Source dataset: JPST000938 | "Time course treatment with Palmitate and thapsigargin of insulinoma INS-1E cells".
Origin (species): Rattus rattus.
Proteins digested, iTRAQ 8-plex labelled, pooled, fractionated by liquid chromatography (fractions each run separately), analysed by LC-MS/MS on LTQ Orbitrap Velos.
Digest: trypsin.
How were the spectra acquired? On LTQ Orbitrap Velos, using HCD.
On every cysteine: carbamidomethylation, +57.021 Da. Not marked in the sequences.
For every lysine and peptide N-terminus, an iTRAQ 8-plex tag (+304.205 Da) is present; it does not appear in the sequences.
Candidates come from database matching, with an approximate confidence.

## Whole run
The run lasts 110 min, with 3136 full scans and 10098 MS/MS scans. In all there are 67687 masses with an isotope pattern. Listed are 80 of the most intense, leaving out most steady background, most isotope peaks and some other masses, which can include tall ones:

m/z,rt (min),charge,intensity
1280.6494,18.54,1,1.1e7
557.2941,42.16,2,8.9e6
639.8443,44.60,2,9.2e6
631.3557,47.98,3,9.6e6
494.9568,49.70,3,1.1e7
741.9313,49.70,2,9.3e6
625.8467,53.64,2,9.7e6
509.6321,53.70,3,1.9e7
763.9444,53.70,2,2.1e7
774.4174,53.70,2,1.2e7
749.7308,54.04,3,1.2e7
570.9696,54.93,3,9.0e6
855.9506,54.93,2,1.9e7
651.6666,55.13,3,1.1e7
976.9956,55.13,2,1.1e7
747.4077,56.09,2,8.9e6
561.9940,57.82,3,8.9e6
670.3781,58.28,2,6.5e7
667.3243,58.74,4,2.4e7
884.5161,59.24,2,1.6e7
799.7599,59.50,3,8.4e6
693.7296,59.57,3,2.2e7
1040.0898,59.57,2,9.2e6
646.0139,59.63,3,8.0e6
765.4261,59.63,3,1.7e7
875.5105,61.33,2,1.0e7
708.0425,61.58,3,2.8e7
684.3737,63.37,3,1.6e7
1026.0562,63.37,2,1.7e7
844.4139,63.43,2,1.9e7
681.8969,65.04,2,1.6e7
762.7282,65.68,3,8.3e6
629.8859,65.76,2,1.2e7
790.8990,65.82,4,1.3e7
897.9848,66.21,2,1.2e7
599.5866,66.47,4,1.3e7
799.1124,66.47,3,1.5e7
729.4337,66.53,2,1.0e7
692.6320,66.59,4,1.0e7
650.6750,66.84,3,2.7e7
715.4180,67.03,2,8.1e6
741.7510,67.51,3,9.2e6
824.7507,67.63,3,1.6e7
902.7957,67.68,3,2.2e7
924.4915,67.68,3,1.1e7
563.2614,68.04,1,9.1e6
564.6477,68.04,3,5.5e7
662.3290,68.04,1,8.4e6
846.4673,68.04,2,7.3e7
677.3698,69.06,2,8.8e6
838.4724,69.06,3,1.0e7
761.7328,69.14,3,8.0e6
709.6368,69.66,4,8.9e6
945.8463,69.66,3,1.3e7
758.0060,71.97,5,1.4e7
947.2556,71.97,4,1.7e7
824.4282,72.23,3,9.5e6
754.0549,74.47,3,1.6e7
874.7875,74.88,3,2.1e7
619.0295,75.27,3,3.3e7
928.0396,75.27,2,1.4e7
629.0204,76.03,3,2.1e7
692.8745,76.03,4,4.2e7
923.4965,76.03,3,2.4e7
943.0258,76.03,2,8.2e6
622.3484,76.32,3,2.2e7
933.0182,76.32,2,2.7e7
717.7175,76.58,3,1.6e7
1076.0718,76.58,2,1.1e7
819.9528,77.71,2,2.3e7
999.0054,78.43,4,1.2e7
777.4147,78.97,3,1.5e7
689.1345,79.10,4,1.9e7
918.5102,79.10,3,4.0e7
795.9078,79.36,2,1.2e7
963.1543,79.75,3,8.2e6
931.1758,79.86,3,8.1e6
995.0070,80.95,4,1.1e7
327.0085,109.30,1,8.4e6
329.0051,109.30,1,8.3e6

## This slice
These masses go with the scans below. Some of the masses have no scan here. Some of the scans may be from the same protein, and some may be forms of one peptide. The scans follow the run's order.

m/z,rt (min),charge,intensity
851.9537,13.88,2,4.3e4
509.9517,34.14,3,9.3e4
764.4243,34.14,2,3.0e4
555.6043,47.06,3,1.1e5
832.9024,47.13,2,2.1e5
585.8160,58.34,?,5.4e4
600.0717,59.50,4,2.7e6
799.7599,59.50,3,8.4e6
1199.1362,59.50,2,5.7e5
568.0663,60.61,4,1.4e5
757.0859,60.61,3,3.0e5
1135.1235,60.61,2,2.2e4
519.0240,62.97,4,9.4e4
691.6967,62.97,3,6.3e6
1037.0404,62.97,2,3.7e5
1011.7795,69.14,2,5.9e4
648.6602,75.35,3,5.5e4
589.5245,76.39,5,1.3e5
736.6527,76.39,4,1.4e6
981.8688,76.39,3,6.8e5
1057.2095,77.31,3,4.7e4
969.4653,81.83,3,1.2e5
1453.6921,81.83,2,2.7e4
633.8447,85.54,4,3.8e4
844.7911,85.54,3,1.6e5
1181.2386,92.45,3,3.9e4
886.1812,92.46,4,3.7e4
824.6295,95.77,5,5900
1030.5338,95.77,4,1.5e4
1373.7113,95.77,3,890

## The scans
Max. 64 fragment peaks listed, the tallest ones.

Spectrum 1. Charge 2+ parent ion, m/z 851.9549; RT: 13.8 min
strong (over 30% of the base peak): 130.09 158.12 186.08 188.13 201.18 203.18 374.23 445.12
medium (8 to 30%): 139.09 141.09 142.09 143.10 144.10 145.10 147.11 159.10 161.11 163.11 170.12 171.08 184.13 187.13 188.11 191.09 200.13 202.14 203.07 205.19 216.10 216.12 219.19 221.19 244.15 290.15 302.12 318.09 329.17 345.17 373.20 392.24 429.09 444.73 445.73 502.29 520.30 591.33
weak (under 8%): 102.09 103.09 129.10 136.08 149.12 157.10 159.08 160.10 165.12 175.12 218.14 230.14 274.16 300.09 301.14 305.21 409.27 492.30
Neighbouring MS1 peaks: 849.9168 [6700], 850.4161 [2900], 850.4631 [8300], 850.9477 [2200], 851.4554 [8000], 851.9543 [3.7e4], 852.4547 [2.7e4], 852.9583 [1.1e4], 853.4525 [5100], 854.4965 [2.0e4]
Annotated peaks:
| m/z | ion |
|---|---|
| 392.24 | b1+ |
| 520.30 | b2+ |
| 591.33 | b3+ |
| 502.29 | b2-H2O+ |
| 492.30 | a2+ |
| 305.21 | intact tag |
Best hit: SQASDDSSLGK (0.90)

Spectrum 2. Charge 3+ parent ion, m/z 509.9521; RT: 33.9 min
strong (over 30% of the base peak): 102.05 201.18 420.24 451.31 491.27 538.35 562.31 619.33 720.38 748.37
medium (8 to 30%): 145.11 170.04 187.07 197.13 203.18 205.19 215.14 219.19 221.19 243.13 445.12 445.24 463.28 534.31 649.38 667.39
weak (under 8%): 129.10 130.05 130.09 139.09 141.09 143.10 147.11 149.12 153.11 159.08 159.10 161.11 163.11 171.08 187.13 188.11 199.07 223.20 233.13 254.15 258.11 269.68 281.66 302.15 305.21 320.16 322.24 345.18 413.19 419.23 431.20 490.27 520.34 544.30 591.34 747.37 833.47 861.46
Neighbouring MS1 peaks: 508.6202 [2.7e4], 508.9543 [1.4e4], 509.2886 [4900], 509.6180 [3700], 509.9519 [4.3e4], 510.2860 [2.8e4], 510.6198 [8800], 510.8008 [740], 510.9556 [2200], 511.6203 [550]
Annotated peaks:
| m/z | ion |
|---|---|
| 451.31 | y1+ |
| 538.35 | y2+ |
| 269.68 | y2++ |
| 667.39 | y3+ |
| 420.24 | b1+ |
| 491.27 | b2+ |
| 562.31 | b3+ |
| 619.33 | b4+ |
| 748.37 | b5+ |
| 861.46 | b6+ |
| 520.34 | y2-H2O+ |
| 649.38 | y3-H2O+ |
| 544.30 | b3-H2O+ |
| 463.28 | a2+ |
| 534.31 | a3+ |
| 591.34 | a4+ |
| 720.38 | a5+ |
| 833.47 | a6+ |
| 159.08 | internal GE-CO |
| 187.07 | internal GE |
| 215.14 | internal EL-CO |
| 243.13 | internal EL |
| 258.11 | internal AGE |
| 102.05 | imm. E |
| 305.21 | intact tag |
Best hit: DAAGELESK (0.99)

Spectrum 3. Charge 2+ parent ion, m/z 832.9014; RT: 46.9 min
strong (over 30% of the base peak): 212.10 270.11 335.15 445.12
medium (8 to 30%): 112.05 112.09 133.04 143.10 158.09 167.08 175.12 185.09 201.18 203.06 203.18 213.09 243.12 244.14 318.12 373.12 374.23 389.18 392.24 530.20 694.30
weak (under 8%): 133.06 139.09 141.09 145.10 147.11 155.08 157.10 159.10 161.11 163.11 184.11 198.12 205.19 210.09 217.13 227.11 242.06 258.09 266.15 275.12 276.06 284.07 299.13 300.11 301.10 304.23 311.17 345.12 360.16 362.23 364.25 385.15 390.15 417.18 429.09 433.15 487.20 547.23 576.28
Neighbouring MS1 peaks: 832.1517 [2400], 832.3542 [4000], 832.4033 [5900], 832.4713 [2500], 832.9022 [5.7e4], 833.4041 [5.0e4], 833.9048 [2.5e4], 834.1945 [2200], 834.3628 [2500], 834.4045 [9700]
Annotated peaks:
| m/z | ion |
|---|---|
| 175.12 | y1+ |
| 335.15 | y2+ |
| 547.23 | y4+ |
| 694.30 | y5+ |
| 392.24 | b1+ |
| 158.09 | y1-NH3+ |
| 318.12 | y2-NH3+ |
| 433.15 | y3-NH3+ |
| 530.20 | y4-NH3+ |
| 364.25 | a1+ |
| 270.11 | internal PGD |
| 311.17 | internal PNV |
| 360.16 | internal DFP |
| 373.12 | internal PDC |
| 417.18 | internal PGDF |
| 112.09 | imm. R-NH3 |
| 133.04 | imm. C(cam) |
Best hit: SPNVPGDFPDCR (0.90)

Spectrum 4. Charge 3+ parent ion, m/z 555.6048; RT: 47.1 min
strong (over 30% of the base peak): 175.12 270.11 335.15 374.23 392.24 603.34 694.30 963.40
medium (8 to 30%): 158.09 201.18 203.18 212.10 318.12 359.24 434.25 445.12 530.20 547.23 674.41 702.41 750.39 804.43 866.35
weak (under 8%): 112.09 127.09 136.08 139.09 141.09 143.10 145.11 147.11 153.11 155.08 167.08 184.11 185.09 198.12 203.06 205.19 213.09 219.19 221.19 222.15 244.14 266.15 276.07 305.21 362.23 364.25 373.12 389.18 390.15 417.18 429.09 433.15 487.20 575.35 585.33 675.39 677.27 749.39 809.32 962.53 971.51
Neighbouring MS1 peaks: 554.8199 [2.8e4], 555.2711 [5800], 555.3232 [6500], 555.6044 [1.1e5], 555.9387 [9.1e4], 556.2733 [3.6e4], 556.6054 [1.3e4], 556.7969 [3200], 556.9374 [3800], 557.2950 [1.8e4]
The same neutral mass as scan 3, at another charge and at about the same time. Shared peaks include that scan's b1+, y1+, y2+, y4+ and y5+.
Annotated peaks:
| m/z | ion |
|---|---|
| 175.12 | y1+ |
| 335.15 | y2+ |
| 547.23 | y4+ |
| 694.30 | y5+ |
| 809.32 | y6+ |
| 866.35 | y7+ |
| 963.40 | y8+ |
| 392.24 | b1+ |
| 603.34 | b3+ |
| 702.41 | b4+ |
| 971.51 | b7+ |
| 158.09 | y1-NH3+ |
| 318.12 | y2-NH3+ |
| 433.15 | y3-NH3+ |
| 530.20 | y4-NH3+ |
| 677.27 | y5-NH3+ |
| 585.33 | b3-H2O+ |
| 364.25 | a1+ |
| 575.35 | a3+ |
| 674.41 | a4+ |
| 127.09 | internal PG-CO |
| 155.08 | internal PG |
| 184.11 | internal PN-CO |
| 185.09 | internal PD-CO |
| 212.10 | internal PN |
| 213.09 | internal PD |
| 270.11 | internal PGD |
| 276.07 | internal DC |
| 373.12 | internal PDC |
| 417.18 | internal PGDF |
| 112.09 | imm. R-NH3 |
| 305.21 | intact tag |
Best hit: SPNVPGDFPDCR (0.99)

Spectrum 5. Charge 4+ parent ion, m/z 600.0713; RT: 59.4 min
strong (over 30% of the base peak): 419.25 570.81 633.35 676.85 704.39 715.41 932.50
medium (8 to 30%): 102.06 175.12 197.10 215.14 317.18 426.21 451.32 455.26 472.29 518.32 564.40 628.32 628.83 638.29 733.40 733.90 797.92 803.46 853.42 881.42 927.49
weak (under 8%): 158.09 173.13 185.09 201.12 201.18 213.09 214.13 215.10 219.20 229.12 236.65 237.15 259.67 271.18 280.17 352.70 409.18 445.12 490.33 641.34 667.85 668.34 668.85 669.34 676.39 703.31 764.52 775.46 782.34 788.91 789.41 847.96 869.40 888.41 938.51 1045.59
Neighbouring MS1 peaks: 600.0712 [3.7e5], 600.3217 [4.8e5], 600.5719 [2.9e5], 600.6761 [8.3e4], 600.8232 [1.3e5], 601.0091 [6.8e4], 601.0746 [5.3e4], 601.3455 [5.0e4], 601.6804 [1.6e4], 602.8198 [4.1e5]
Annotated peaks:
| m/z | ion |
|---|---|
| 175.12 | y1+ |
| 472.29 | y4+ |
| 236.65 | y4++ |
| 715.41 | y7+ |
| 927.49 | y9+ |
| 570.81 | y11++ |
| 628.32 | y12++ |
| 676.85 | y13++ |
| 733.40 | y14++ |
| 797.92 | y15++ |
| 419.25 | b1+ |
| 518.32 | b2+ |
| 633.35 | b3+ |
| 704.39 | b4+ |
| 803.46 | b5+ |
| 932.50 | b6+ |
| 1045.59 | b7+ |
| 158.09 | y1-NH3+ |
| 271.18 | y2-NH3+ |
| 455.26 | y4-NH3+ |
| 667.85 | y13-H2O++ |
| 668.34 | y13-NH3++ |
| 788.91 | y15-H2O++ |
| 789.41 | y15-NH3++ |
| 490.33 | a2+ |
| 676.39 | a4+ |
| 775.46 | a5+ |
| 173.13 | internal SL-CO |
| 185.09 | internal PS |
| 201.12 | internal SL |
| 213.09 | internal PD |
| 214.13 | internal GR |
| 215.10 | internal VD |
| 229.12 | internal VE |
| 426.21 | internal PDGR |
| 638.29 | internal PDGRPD |
| 102.06 | imm. E |
| 628.83 | y12++ isotope |
| 668.85 | y13-NH3++ isotope |
| 733.90 | y14++ isotope |
Best hit: NVDAVEIPDGRPDSGVPSLR (0.99)

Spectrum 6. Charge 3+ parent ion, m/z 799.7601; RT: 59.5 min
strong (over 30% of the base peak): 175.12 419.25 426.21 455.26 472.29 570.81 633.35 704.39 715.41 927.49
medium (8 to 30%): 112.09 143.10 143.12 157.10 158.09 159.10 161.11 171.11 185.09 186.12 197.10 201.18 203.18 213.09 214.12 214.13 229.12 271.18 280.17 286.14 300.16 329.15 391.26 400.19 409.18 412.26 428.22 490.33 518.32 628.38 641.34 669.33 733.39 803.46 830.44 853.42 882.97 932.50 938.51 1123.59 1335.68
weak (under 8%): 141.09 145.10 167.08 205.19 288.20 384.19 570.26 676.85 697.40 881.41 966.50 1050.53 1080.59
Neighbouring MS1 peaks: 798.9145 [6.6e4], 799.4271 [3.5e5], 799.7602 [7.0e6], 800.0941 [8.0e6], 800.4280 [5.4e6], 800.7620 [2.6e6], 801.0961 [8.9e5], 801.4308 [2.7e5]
The same neutral mass as scan 5, in a different charge state and at about the same time. Shared peaks include scan 5's b6+, y1+, y4+, y7+, y9+, y11++, y13++ and y14++.
Annotated peaks:
| m/z | ion |
|---|---|
| 175.12 | y1+ |
| 288.20 | y2+ |
| 472.29 | y4+ |
| 628.38 | y6+ |
| 715.41 | y7+ |
| 830.44 | y8+ |
| 927.49 | y9+ |
| 570.81 | y11++ |
| 676.85 | y13++ |
| 733.39 | y14++ |
| 882.97 | y17++ |
| 419.25 | b1+ |
| 518.32 | b2+ |
| 633.35 | b3+ |
| 704.39 | b4+ |
| 803.46 | b5+ |
| 932.50 | b6+ |
| 158.09 | y1-NH3+ |
| 271.18 | y2-NH3+ |
| 455.26 | y4-NH3+ |
| 697.40 | y7-H2O+ |
| 1123.59 | y11-NH3+ |
| 1335.68 | y13-NH3+ |
| 391.26 | a1+ |
| 490.33 | a2+ |
| 143.12 | internal AV-CO |
| 157.10 | internal GV |
| 167.08 | internal PS-H2O |
| 171.11 | internal AV |
| 185.09 | internal PS |
| 213.09 | internal PD |
| 214.13 | internal GR |
| 229.12 | internal VE |
| 286.14 | internal VDA |
| 300.16 | internal AVE |
| 426.21 | internal PDGR |
| 112.09 | imm. R-NH3 |
Best hit: NVDAVEIPDGRPDSGVPSLR (0.99)

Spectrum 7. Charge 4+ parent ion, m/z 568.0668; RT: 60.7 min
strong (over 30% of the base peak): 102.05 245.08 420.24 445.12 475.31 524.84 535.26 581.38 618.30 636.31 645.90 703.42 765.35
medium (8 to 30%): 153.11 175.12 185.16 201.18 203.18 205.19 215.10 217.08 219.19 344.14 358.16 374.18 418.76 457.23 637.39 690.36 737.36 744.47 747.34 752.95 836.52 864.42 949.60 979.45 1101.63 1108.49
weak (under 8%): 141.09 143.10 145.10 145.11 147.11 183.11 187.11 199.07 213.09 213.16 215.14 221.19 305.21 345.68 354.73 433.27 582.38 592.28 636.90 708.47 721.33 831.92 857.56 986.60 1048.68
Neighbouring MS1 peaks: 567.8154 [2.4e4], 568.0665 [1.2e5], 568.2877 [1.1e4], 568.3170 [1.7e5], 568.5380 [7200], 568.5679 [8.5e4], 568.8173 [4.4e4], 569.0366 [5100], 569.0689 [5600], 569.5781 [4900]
Annotated peaks:
| m/z | ion |
|---|---|
| 175.12 | y1+ |
| 708.47 | y3+ |
| 354.73 | y3++ |
| 836.52 | y4+ |
| 418.76 | y4++ |
| 949.60 | y5+ |
| 475.31 | y5++ |
| 1048.68 | y6+ |
| 524.84 | y6++ |
| 581.38 | y7++ |
| 645.90 | y8++ |
| 703.42 | y9++ |
| 752.95 | y10++ |
| 420.24 | b1+ |
| 535.26 | b2+ |
| 636.31 | b3+ |
| 765.35 | b4+ |
| 864.42 | b5+ |
| 979.45 | b6+ |
| 1108.49 | b7+ |
| 636.90 | y8-H2O++ |
| 637.39 | y8-NH3++ |
| 618.30 | b3-H2O+ |
| 747.34 | b4-H2O+ |
| 737.36 | a4+ |
| 185.16 | internal LV-CO |
| 187.11 | internal VD-CO |
| 199.07 | internal DT-H2O |
| 213.16 | internal LV |
| 215.10 | internal VD |
| 217.08 | internal DT |
| 245.08 | internal DE |
| 344.14 | internal EVD |
| 358.16 | internal DEL |
| 457.23 | internal VDEL |
| 102.05 | imm. E |
| 305.21 | intact tag |
Best hit: DDTEVDELVLQTKR (0.99)

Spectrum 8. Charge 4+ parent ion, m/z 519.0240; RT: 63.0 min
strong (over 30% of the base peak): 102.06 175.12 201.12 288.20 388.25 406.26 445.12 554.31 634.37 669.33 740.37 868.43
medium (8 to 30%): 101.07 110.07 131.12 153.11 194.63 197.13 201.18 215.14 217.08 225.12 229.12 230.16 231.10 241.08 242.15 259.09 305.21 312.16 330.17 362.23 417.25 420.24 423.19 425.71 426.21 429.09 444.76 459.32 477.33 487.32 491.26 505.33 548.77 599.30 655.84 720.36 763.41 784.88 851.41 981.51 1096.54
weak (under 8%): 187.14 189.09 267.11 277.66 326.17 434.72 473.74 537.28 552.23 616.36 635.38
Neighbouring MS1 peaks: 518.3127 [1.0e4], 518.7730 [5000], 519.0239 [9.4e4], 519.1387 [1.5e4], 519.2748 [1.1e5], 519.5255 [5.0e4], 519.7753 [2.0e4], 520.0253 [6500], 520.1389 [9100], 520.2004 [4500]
Annotated peaks:
| m/z | ion |
|---|---|
| 175.12 | y1+ |
| 288.20 | y2+ |
| 417.25 | y3+ |
| 554.31 | y4+ |
| 277.66 | y4++ |
| 669.33 | y5+ |
| 740.37 | y6+ |
| 868.43 | y7+ |
| 434.72 | y7++ |
| 981.51 | y8+ |
| 491.26 | y8++ |
| 1096.54 | y9+ |
| 548.77 | y9++ |
| 599.30 | y10++ |
| 655.84 | y11++ |
| 720.36 | y12++ |
| 784.88 | y13++ |
| 406.26 | b1+ |
| 505.33 | b2+ |
| 634.37 | b3+ |
| 763.41 | b4+ |
| 537.28 | y4-NH3+ |
| 851.41 | y7-NH3+ |
| 425.71 | y7-H2O++ |
| 426.21 | y7-NH3++ |
| 487.32 | b2-H2O+ |
| 616.36 | b3-H2O+ |
| 477.33 | a2+ |
| 187.14 | internal LT-CO |
| 189.09 | internal TD-CO |
| 197.13 | internal LT-H2O |
| 201.12 | internal VE-CO |
| 215.14 | internal LT |
| 217.08 | internal TD |
| 229.12 | internal VE |
| 231.10 | internal EE-CO |
| 241.08 | internal EE-H2O |
| 242.15 | internal LQ |
| 259.09 | internal EE |
| 267.11 | internal HE |
| 312.16 | internal LTD-H2O |
| 330.17 | internal LTD |
| 101.07 | imm. Q |
| 102.06 | imm. E |
| 110.07 | imm. H |
| 305.21 | intact tag |
| 635.38 | b3+ isotope |
Best hit: TVEELTDLQADHELR (0.99)

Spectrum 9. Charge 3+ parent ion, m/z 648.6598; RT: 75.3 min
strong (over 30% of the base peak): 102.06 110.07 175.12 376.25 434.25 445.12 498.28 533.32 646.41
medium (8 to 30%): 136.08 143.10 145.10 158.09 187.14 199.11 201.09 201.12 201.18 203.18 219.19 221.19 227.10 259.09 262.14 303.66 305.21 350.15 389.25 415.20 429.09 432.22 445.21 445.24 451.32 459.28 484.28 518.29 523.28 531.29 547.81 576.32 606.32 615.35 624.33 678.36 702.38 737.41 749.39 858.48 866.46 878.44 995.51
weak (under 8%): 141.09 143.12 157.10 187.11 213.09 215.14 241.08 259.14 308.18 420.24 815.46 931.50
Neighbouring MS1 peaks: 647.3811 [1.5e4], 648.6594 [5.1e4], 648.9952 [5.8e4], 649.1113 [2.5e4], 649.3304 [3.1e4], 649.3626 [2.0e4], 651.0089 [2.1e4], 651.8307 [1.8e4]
Annotated peaks:
| m/z | ion |
|---|---|
| 175.12 | y1+ |
| 432.22 | y4+ |
| 531.29 | y5+ |
| 678.36 | y6+ |
| 749.39 | y7+ |
| 878.44 | y8+ |
| 376.25 | b1+ |
| 523.28 | b2+ |
| 624.33 | b3+ |
| 737.41 | b4+ |
| 866.46 | b5+ |
| 995.51 | b6+ |
| 158.09 | y1-NH3+ |
| 415.20 | y4-NH3+ |
| 459.28 | b2-CH4SO+ |
| 606.32 | b3-H2O+ |
| 931.50 | b6-CH4SO+ |
| 102.06 | imm. E |
| 305.21 | intact tag |
Best hit: AM[+15.9949]TLEEAEAFVGAER (0.99)

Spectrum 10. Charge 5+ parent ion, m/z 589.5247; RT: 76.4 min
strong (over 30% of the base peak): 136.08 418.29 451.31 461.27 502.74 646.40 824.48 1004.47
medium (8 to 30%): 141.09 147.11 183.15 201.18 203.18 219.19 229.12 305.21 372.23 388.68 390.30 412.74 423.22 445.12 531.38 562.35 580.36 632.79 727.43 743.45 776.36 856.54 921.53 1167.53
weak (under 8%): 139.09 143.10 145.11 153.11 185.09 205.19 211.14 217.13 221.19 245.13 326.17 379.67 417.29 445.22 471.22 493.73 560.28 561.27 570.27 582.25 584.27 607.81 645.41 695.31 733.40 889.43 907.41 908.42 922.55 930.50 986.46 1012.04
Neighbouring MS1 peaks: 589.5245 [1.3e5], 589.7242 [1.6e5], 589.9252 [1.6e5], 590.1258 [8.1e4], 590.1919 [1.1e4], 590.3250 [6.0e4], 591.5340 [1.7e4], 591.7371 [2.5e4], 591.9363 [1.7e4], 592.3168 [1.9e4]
Annotated peaks:
| m/z | ion |
|---|---|
| 451.31 | y1+ |
| 580.36 | y2+ |
| 727.43 | y3+ |
| 824.48 | y4+ |
| 412.74 | y4++ |
| 921.53 | y5+ |
| 461.27 | y5++ |
| 418.29 | b1+ |
| 531.38 | b2+ |
| 646.40 | b3+ |
| 743.45 | b4+ |
| 856.54 | b5+ |
| 930.50 | b14++ |
| 1012.04 | b15++ |
| 562.35 | y2-H2O+ |
| 390.30 | a1+ |
| 183.15 | internal PL-CO |
| 211.14 | internal PL |
| 217.13 | internal PF-CO |
| 229.12 | internal ID |
| 245.13 | internal PF |
| 326.17 | internal IDP |
| 423.22 | internal DPLP |
| 471.22 | internal PPFE |
| 560.28 | internal PPIDH |
| 136.08 | imm. Y |
| 305.21 | intact tag |
Best hit: IIDPLPPIDHSEIDYPPFEK (0.99)

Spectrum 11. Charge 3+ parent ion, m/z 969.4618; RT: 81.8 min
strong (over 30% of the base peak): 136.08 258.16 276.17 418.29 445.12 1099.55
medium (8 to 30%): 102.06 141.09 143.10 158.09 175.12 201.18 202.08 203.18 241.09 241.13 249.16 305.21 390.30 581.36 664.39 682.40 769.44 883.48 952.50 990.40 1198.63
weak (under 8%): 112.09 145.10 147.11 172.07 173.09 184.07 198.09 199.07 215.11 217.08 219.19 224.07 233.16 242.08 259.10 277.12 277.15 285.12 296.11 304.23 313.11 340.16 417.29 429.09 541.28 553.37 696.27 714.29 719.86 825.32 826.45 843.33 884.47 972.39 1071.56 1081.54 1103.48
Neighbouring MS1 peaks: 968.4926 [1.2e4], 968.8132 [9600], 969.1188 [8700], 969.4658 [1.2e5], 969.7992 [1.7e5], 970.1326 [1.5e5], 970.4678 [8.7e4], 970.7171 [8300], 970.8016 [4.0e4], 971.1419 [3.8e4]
Annotated peaks:
| m/z | ion |
|---|---|
| 175.12 | y1+ |
| 276.17 | y2+ |
| 714.29 | y5+ |
| 843.33 | y6+ |
| 990.40 | y7+ |
| 1103.48 | y8+ |
| 418.29 | b1+ |
| 581.36 | b2+ |
| 682.40 | b3+ |
| 769.44 | b4+ |
| 826.45 | b5+ |
| 883.48 | b6+ |
| 1099.55 | b8+ |
| 1198.63 | b9+ |
| 158.09 | y1-NH3+ |
| 258.16 | y2-H2O+ |
| 696.27 | y5-H2O+ |
| 825.32 | y6-H2O+ |
| 972.39 | y7-H2O+ |
| 664.39 | b3-H2O+ |
| 952.50 | b7-H2O+ |
| 1081.54 | b8-H2O+ |
| 390.30 | a1+ |
| 553.37 | a2+ |
| 1071.56 | a8+ |
| 172.07 | internal GN |
| 184.07 | internal NS-H2O |
| 199.07 | internal SE-H2O |
| 202.08 | internal NS |
| 217.08 | internal SE |
| 241.09 | internal GNS-H2O |
| 249.16 | internal LY-CO |
| 259.10 | internal GNS |
| 277.12 | internal FE |
| 277.15 | internal LY |
| 102.06 | imm. E |
| 112.09 | imm. R-NH3 |
| 136.08 | imm. Y |
| 305.21 | intact tag |
| 884.47 | b6+ isotope |
Best hit: IYTSGGSEVGNSALYLFECYDTR (0.99)

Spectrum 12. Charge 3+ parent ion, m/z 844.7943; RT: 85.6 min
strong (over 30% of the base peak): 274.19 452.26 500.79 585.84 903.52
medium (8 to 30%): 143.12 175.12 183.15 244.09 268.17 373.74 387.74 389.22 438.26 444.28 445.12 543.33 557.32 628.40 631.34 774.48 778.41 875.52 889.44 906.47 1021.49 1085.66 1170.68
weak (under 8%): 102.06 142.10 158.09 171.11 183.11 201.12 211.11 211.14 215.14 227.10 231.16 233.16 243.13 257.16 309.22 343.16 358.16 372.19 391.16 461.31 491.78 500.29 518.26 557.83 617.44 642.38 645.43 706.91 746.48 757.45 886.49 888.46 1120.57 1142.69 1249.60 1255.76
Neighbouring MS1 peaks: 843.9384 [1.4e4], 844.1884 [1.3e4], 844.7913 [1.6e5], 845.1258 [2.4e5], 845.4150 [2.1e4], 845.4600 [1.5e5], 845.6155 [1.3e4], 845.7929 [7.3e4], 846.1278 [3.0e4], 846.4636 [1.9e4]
Annotated peaks:
| m/z | ion |
|---|---|
| 175.12 | y1+ |
| 274.19 | y2+ |
| 389.22 | y3+ |
| 518.26 | y4+ |
| 631.34 | y5+ |
| 778.41 | y6+ |
| 906.47 | y7+ |
| 1021.49 | y8+ |
| 1120.57 | y9+ |
| 1249.60 | y10+ |
| 461.31 | b1+ |
| 231.16 | b1++ |
| 645.43 | b3+ |
| 774.48 | b4+ |
| 387.74 | b4++ |
| 903.52 | b5+ |
| 452.26 | b5++ |
| 500.79 | b6++ |
| 557.32 | b7++ |
| 1170.68 | b8+ |
| 585.84 | b8++ |
| 642.38 | b9++ |
| 706.91 | b10++ |
| 158.09 | y1-NH3+ |
| 257.16 | y2-NH3+ |
| 372.19 | y3-NH3+ |
| 888.46 | y7-H2O+ |
| 889.44 | y7-NH3+ |
| 628.40 | b3-NH3+ |
| 757.45 | b4-NH3+ |
| 886.49 | b5-NH3+ |
| 491.78 | b6-H2O++ |
| 617.44 | a3+ |
| 746.48 | a4+ |
| 875.52 | a5+ |
| 1142.69 | a8+ |
| 143.12 | internal LG-CO |
| 171.11 | internal LG |
| 183.15 | internal PL-CO |
| 211.14 | internal PL |
| 215.14 | internal LE-CO |
| 227.10 | internal EP |
| 243.13 | internal LE |
| 244.09 | internal DQ |
| 268.17 | internal PLG |
| 343.16 | internal VDQ |
| 358.16 | internal LED |
| 391.16 | internal DQF |
| 102.06 | imm. E |
| 557.83 | b7++ isotope |
Best hit: RLAEEPLGLEVDQFLEDVR (0.99)

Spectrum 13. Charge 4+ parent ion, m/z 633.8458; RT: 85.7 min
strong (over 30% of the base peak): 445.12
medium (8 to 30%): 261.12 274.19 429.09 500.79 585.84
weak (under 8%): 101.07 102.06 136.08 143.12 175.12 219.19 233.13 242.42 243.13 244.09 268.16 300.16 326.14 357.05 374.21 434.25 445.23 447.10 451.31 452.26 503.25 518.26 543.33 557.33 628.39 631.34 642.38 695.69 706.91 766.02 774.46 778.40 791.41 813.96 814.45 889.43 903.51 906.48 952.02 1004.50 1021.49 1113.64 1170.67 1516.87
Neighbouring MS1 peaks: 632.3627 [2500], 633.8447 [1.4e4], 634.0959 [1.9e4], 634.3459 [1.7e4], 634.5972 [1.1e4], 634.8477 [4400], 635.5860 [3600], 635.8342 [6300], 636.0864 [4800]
Same neutral mass as scan 12, at another charge and at about the same time. The peaks in common include scan 12's b10++, y1+, y2+, y4+, y5+, y6+, y7+ and y8+.
Annotated peaks:
| m/z | ion |
|---|---|
| 175.12 | y1+ |
| 274.19 | y2+ |
| 518.26 | y4+ |
| 631.34 | y5+ |
| 778.40 | y6+ |
| 906.48 | y7+ |
| 1021.49 | y8+ |
| 903.51 | b5+ |
| 452.26 | b5++ |
| 500.79 | b6++ |
| 1113.64 | b7+ |
| 557.33 | b7++ |
| 1170.67 | b8+ |
| 585.84 | b8++ |
| 642.38 | b9++ |
| 706.91 | b10++ |
| 813.96 | b12++ |
| 889.43 | y7-NH3+ |
| 445.23 | y7-NH3++ |
| 268.16 | internal PLG |
| 300.16 | internal GLE |
| 101.07 | imm. Q |
| 102.06 | imm. E |
| 814.45 | b12++ isotope |
Best hit: RLAEEPLGLEVDQFLEDVR (0.99)

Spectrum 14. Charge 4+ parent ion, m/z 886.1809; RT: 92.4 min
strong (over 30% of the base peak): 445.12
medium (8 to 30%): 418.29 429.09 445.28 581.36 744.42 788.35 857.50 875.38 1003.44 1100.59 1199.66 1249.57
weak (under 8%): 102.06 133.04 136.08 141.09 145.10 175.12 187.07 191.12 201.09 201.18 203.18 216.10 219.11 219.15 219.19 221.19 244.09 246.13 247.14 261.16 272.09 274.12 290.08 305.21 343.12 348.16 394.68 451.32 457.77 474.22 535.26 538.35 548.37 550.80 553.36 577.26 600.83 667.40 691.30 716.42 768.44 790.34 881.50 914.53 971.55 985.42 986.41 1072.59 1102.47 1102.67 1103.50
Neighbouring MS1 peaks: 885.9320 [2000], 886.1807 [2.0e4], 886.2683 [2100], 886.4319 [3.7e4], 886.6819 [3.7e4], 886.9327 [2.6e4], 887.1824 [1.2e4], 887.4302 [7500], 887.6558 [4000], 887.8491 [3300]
Annotated peaks:
| m/z | ion |
|---|---|
| 175.12 | y1+ |
| 577.26 | y4+ |
| 691.30 | y5+ |
| 788.35 | y6+ |
| 394.68 | y6++ |
| 875.38 | y7+ |
| 1003.44 | y8+ |
| 1249.57 | y10+ |
| 418.29 | b1+ |
| 581.36 | b2+ |
| 744.42 | b3+ |
| 857.50 | b4+ |
| 914.53 | b5+ |
| 971.55 | b6+ |
| 1100.59 | b7+ |
| 1199.66 | b8+ |
| 985.42 | y8-H2O+ |
| 986.41 | y8-NH3+ |
| 553.36 | a2+ |
| 716.42 | a3+ |
| 1072.59 | a7+ |
| 187.07 | internal GE |
| 191.12 | internal FA-CO |
| 201.09 | internal AE |
| 216.10 | internal QS |
| 219.11 | internal FA |
| 219.15 | internal VF-CO |
| 244.09 | internal GGE |
| 246.13 | internal CL-CO |
| 247.14 | internal VF |
| 261.16 | internal IF |
| 274.12 | internal CL |
| 290.08 | internal EC |
| 348.16 | internal FAE |
| 102.06 | imm. E |
| 133.04 | imm. C(cam) |
| 136.08 | imm. Y |
| 305.21 | intact tag |
Best hit: LYYIGGEVFAECLSDSAIFVQSPNCNQR (0.99)

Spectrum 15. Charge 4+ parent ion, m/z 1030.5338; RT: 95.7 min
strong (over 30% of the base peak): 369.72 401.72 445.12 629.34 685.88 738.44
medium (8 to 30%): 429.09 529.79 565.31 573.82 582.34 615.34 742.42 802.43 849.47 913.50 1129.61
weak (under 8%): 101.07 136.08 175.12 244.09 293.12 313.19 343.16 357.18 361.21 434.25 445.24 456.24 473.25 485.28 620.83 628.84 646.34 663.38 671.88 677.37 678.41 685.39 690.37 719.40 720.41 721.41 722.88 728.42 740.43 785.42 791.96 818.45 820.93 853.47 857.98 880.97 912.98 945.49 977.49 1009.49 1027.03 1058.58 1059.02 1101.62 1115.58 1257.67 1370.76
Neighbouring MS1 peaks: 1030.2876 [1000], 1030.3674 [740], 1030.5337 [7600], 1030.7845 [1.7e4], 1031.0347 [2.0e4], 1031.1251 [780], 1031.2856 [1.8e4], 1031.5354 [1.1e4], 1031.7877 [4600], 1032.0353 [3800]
Annotated peaks:
| m/z | ion |
|---|---|
| 175.12 | y1+ |
| 802.43 | y7+ |
| 401.72 | y7++ |
| 1009.49 | y19++ |
| 434.25 | b1+ |
| 719.40 | b3+ |
| 945.49 | b5+ |
| 473.25 | b5++ |
| 1058.58 | b6+ |
| 529.79 | b6++ |
| 1129.61 | b7+ |
| 565.31 | b7++ |
| 1257.67 | b8+ |
| 629.34 | b8++ |
| 1370.76 | b9+ |
| 685.88 | b9++ |
| 742.42 | b10++ |
| 791.96 | b11++ |
| 849.47 | b12++ |
| 913.50 | b13++ |
| 485.28 | y5-CH4SO+ |
| 738.44 | y7-CH4SO+ |
| 369.72 | y7-CH4SO++ |
| 853.47 | y8-CH4SO+ |
| 977.49 | y19-CH4SO++ |
| 620.83 | b8-NH3++ |
| 677.37 | b9-NH3++ |
| 1101.62 | a7+ |
| 244.09 | internal DQ |
| 293.12 | internal YE |
| 313.19 | internal LAQ |
| 343.16 | internal VDQ |
| 357.18 | internal DQI |
| 456.24 | internal LVDQ |
| 101.07 | imm. Q |
| 136.08 | imm. Y |
Best hit: EREPELAQLLVDQIYENAM[+15.9949]IAAGLVDDPRAM[+15.9949]VGR (0.90)

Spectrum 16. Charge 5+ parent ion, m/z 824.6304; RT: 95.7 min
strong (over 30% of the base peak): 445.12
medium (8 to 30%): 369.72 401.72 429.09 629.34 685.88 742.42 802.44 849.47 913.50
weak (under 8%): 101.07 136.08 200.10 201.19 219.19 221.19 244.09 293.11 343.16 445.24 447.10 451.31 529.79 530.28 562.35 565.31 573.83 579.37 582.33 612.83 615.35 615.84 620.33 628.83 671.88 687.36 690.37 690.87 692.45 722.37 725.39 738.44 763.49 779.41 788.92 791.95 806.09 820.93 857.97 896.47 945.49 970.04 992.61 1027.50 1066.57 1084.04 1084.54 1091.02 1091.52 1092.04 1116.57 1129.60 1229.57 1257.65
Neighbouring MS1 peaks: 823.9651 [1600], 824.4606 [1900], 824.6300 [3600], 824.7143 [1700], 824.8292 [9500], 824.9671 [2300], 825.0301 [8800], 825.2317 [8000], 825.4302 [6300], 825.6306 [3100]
The same neutral mass as scan 15, at another charge and at about the same time. Shared peaks include scan 15's b8++, b9++, b10++, b11++, b12++, b13++, y7+ and y7++.
Annotated peaks:
| m/z | ion |
|---|---|
| 802.44 | y7+ |
| 401.72 | y7++ |
| 722.37 | y14++ |
| 1091.02 | y20++ |
| 945.49 | b5+ |
| 529.79 | b6++ |
| 1129.60 | b7+ |
| 565.31 | b7++ |
| 629.34 | b8++ |
| 685.88 | b9++ |
| 742.42 | b10++ |
| 791.95 | b11++ |
| 849.47 | b12++ |
| 913.50 | b13++ |
| 970.04 | b14++ |
| 738.44 | y7-CH4SO+ |
| 369.72 | y7-CH4SO++ |
| 690.37 | y14-CH4SO++ |
| 620.33 | b8-H2O++ |
| 200.10 | internal AAG |
| 343.16 | internal VDQ |
| 101.07 | imm. Q |
| 136.08 | imm. Y |
| 690.87 | y14-CH4SO++ isotope |
| 1091.52 | y20++ isotope |
Best hit: EREPELAQLLVDQIYENAM[+15.9949]IAAGLVDDPRAM[+15.9949]VGR (0.90)

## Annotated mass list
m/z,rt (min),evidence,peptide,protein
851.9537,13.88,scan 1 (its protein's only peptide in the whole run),SQASDDSSLGK,Depdc5 (rests on one peptide)
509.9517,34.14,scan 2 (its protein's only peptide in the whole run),DAAGELESK,Chka (rests on one peptide)
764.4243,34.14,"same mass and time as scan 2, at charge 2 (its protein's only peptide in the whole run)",DAAGELESK,Chka (rests on one peptide)
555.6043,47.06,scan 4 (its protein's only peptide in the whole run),SPNVPGDFPDCR,Pop1 (rests on one peptide)
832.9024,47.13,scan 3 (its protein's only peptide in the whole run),SPNVPGDFPDCR,Pop1 (rests on one peptide)
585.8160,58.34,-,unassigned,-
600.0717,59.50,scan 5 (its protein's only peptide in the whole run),NVDAVEIPDGRPDSGVPSLR,Irgq (rests on one peptide)
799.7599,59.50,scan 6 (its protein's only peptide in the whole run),NVDAVEIPDGRPDSGVPSLR,Irgq (rests on one peptide)
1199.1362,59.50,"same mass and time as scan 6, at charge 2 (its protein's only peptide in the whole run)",NVDAVEIPDGRPDSGVPSLR,Irgq (rests on one peptide)
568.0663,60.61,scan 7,DDTEVDELVLQTKR,Baz1b
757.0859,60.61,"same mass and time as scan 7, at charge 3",DDTEVDELVLQTKR,Baz1b
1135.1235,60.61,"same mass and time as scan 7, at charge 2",DDTEVDELVLQTKR,Baz1b
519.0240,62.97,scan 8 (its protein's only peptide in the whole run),TVEELTDLQADHELR,Cfap418 (rests on one peptide)
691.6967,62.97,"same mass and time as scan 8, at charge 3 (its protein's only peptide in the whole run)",TVEELTDLQADHELR,Cfap418 (rests on one peptide)
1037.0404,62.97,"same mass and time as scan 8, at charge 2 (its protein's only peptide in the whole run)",TVEELTDLQADHELR,Cfap418 (rests on one peptide)
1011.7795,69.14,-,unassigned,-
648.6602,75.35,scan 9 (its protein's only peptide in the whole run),AM[+15.9949]TLEEAEAFVGAER,Plxnb2 (rests on one peptide)
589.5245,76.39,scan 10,IIDPLPPIDHSEIDYPPFEK,Ddx42
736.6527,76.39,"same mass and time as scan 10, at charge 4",IIDPLPPIDHSEIDYPPFEK,Ddx42
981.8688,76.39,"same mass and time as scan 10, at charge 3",IIDPLPPIDHSEIDYPPFEK,Ddx42
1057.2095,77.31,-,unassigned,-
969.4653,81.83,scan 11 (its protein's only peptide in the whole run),IYTSGGSEVGNSALYLFECYDTR,Klhl7 (rests on one peptide)
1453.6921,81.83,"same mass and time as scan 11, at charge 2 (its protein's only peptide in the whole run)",IYTSGGSEVGNSALYLFECYDTR,Klhl7 (rests on one peptide)
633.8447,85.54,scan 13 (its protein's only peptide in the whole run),RLAEEPLGLEVDQFLEDVR,Nop53 (rests on one peptide)
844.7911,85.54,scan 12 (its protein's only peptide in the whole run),RLAEEPLGLEVDQFLEDVR,Nop53 (rests on one peptide)
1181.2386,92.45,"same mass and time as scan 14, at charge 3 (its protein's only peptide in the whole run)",LYYIGGEVFAECLSDSAIFVQSPNCNQR,Smad3 (or a close relative) (rests on one peptide)
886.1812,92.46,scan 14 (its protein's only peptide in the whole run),LYYIGGEVFAECLSDSAIFVQSPNCNQR,Smad3 (or a close relative) (rests on one peptide)
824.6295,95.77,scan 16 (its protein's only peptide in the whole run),EREPELAQLLVDQIYENAM[+15.9949]IAAGLVDDPRAM[+15.9949]VGR,Trap1 (rests on one peptide)
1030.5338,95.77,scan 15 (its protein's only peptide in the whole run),EREPELAQLLVDQIYENAM[+15.9949]IAAGLVDDPRAM[+15.9949]VGR,Trap1 (rests on one peptide)
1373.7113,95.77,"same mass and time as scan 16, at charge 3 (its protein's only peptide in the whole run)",EREPELAQLLVDQIYENAM[+15.9949]IAAGLVDDPRAM[+15.9949]VGR,Trap1 (rests on one peptide)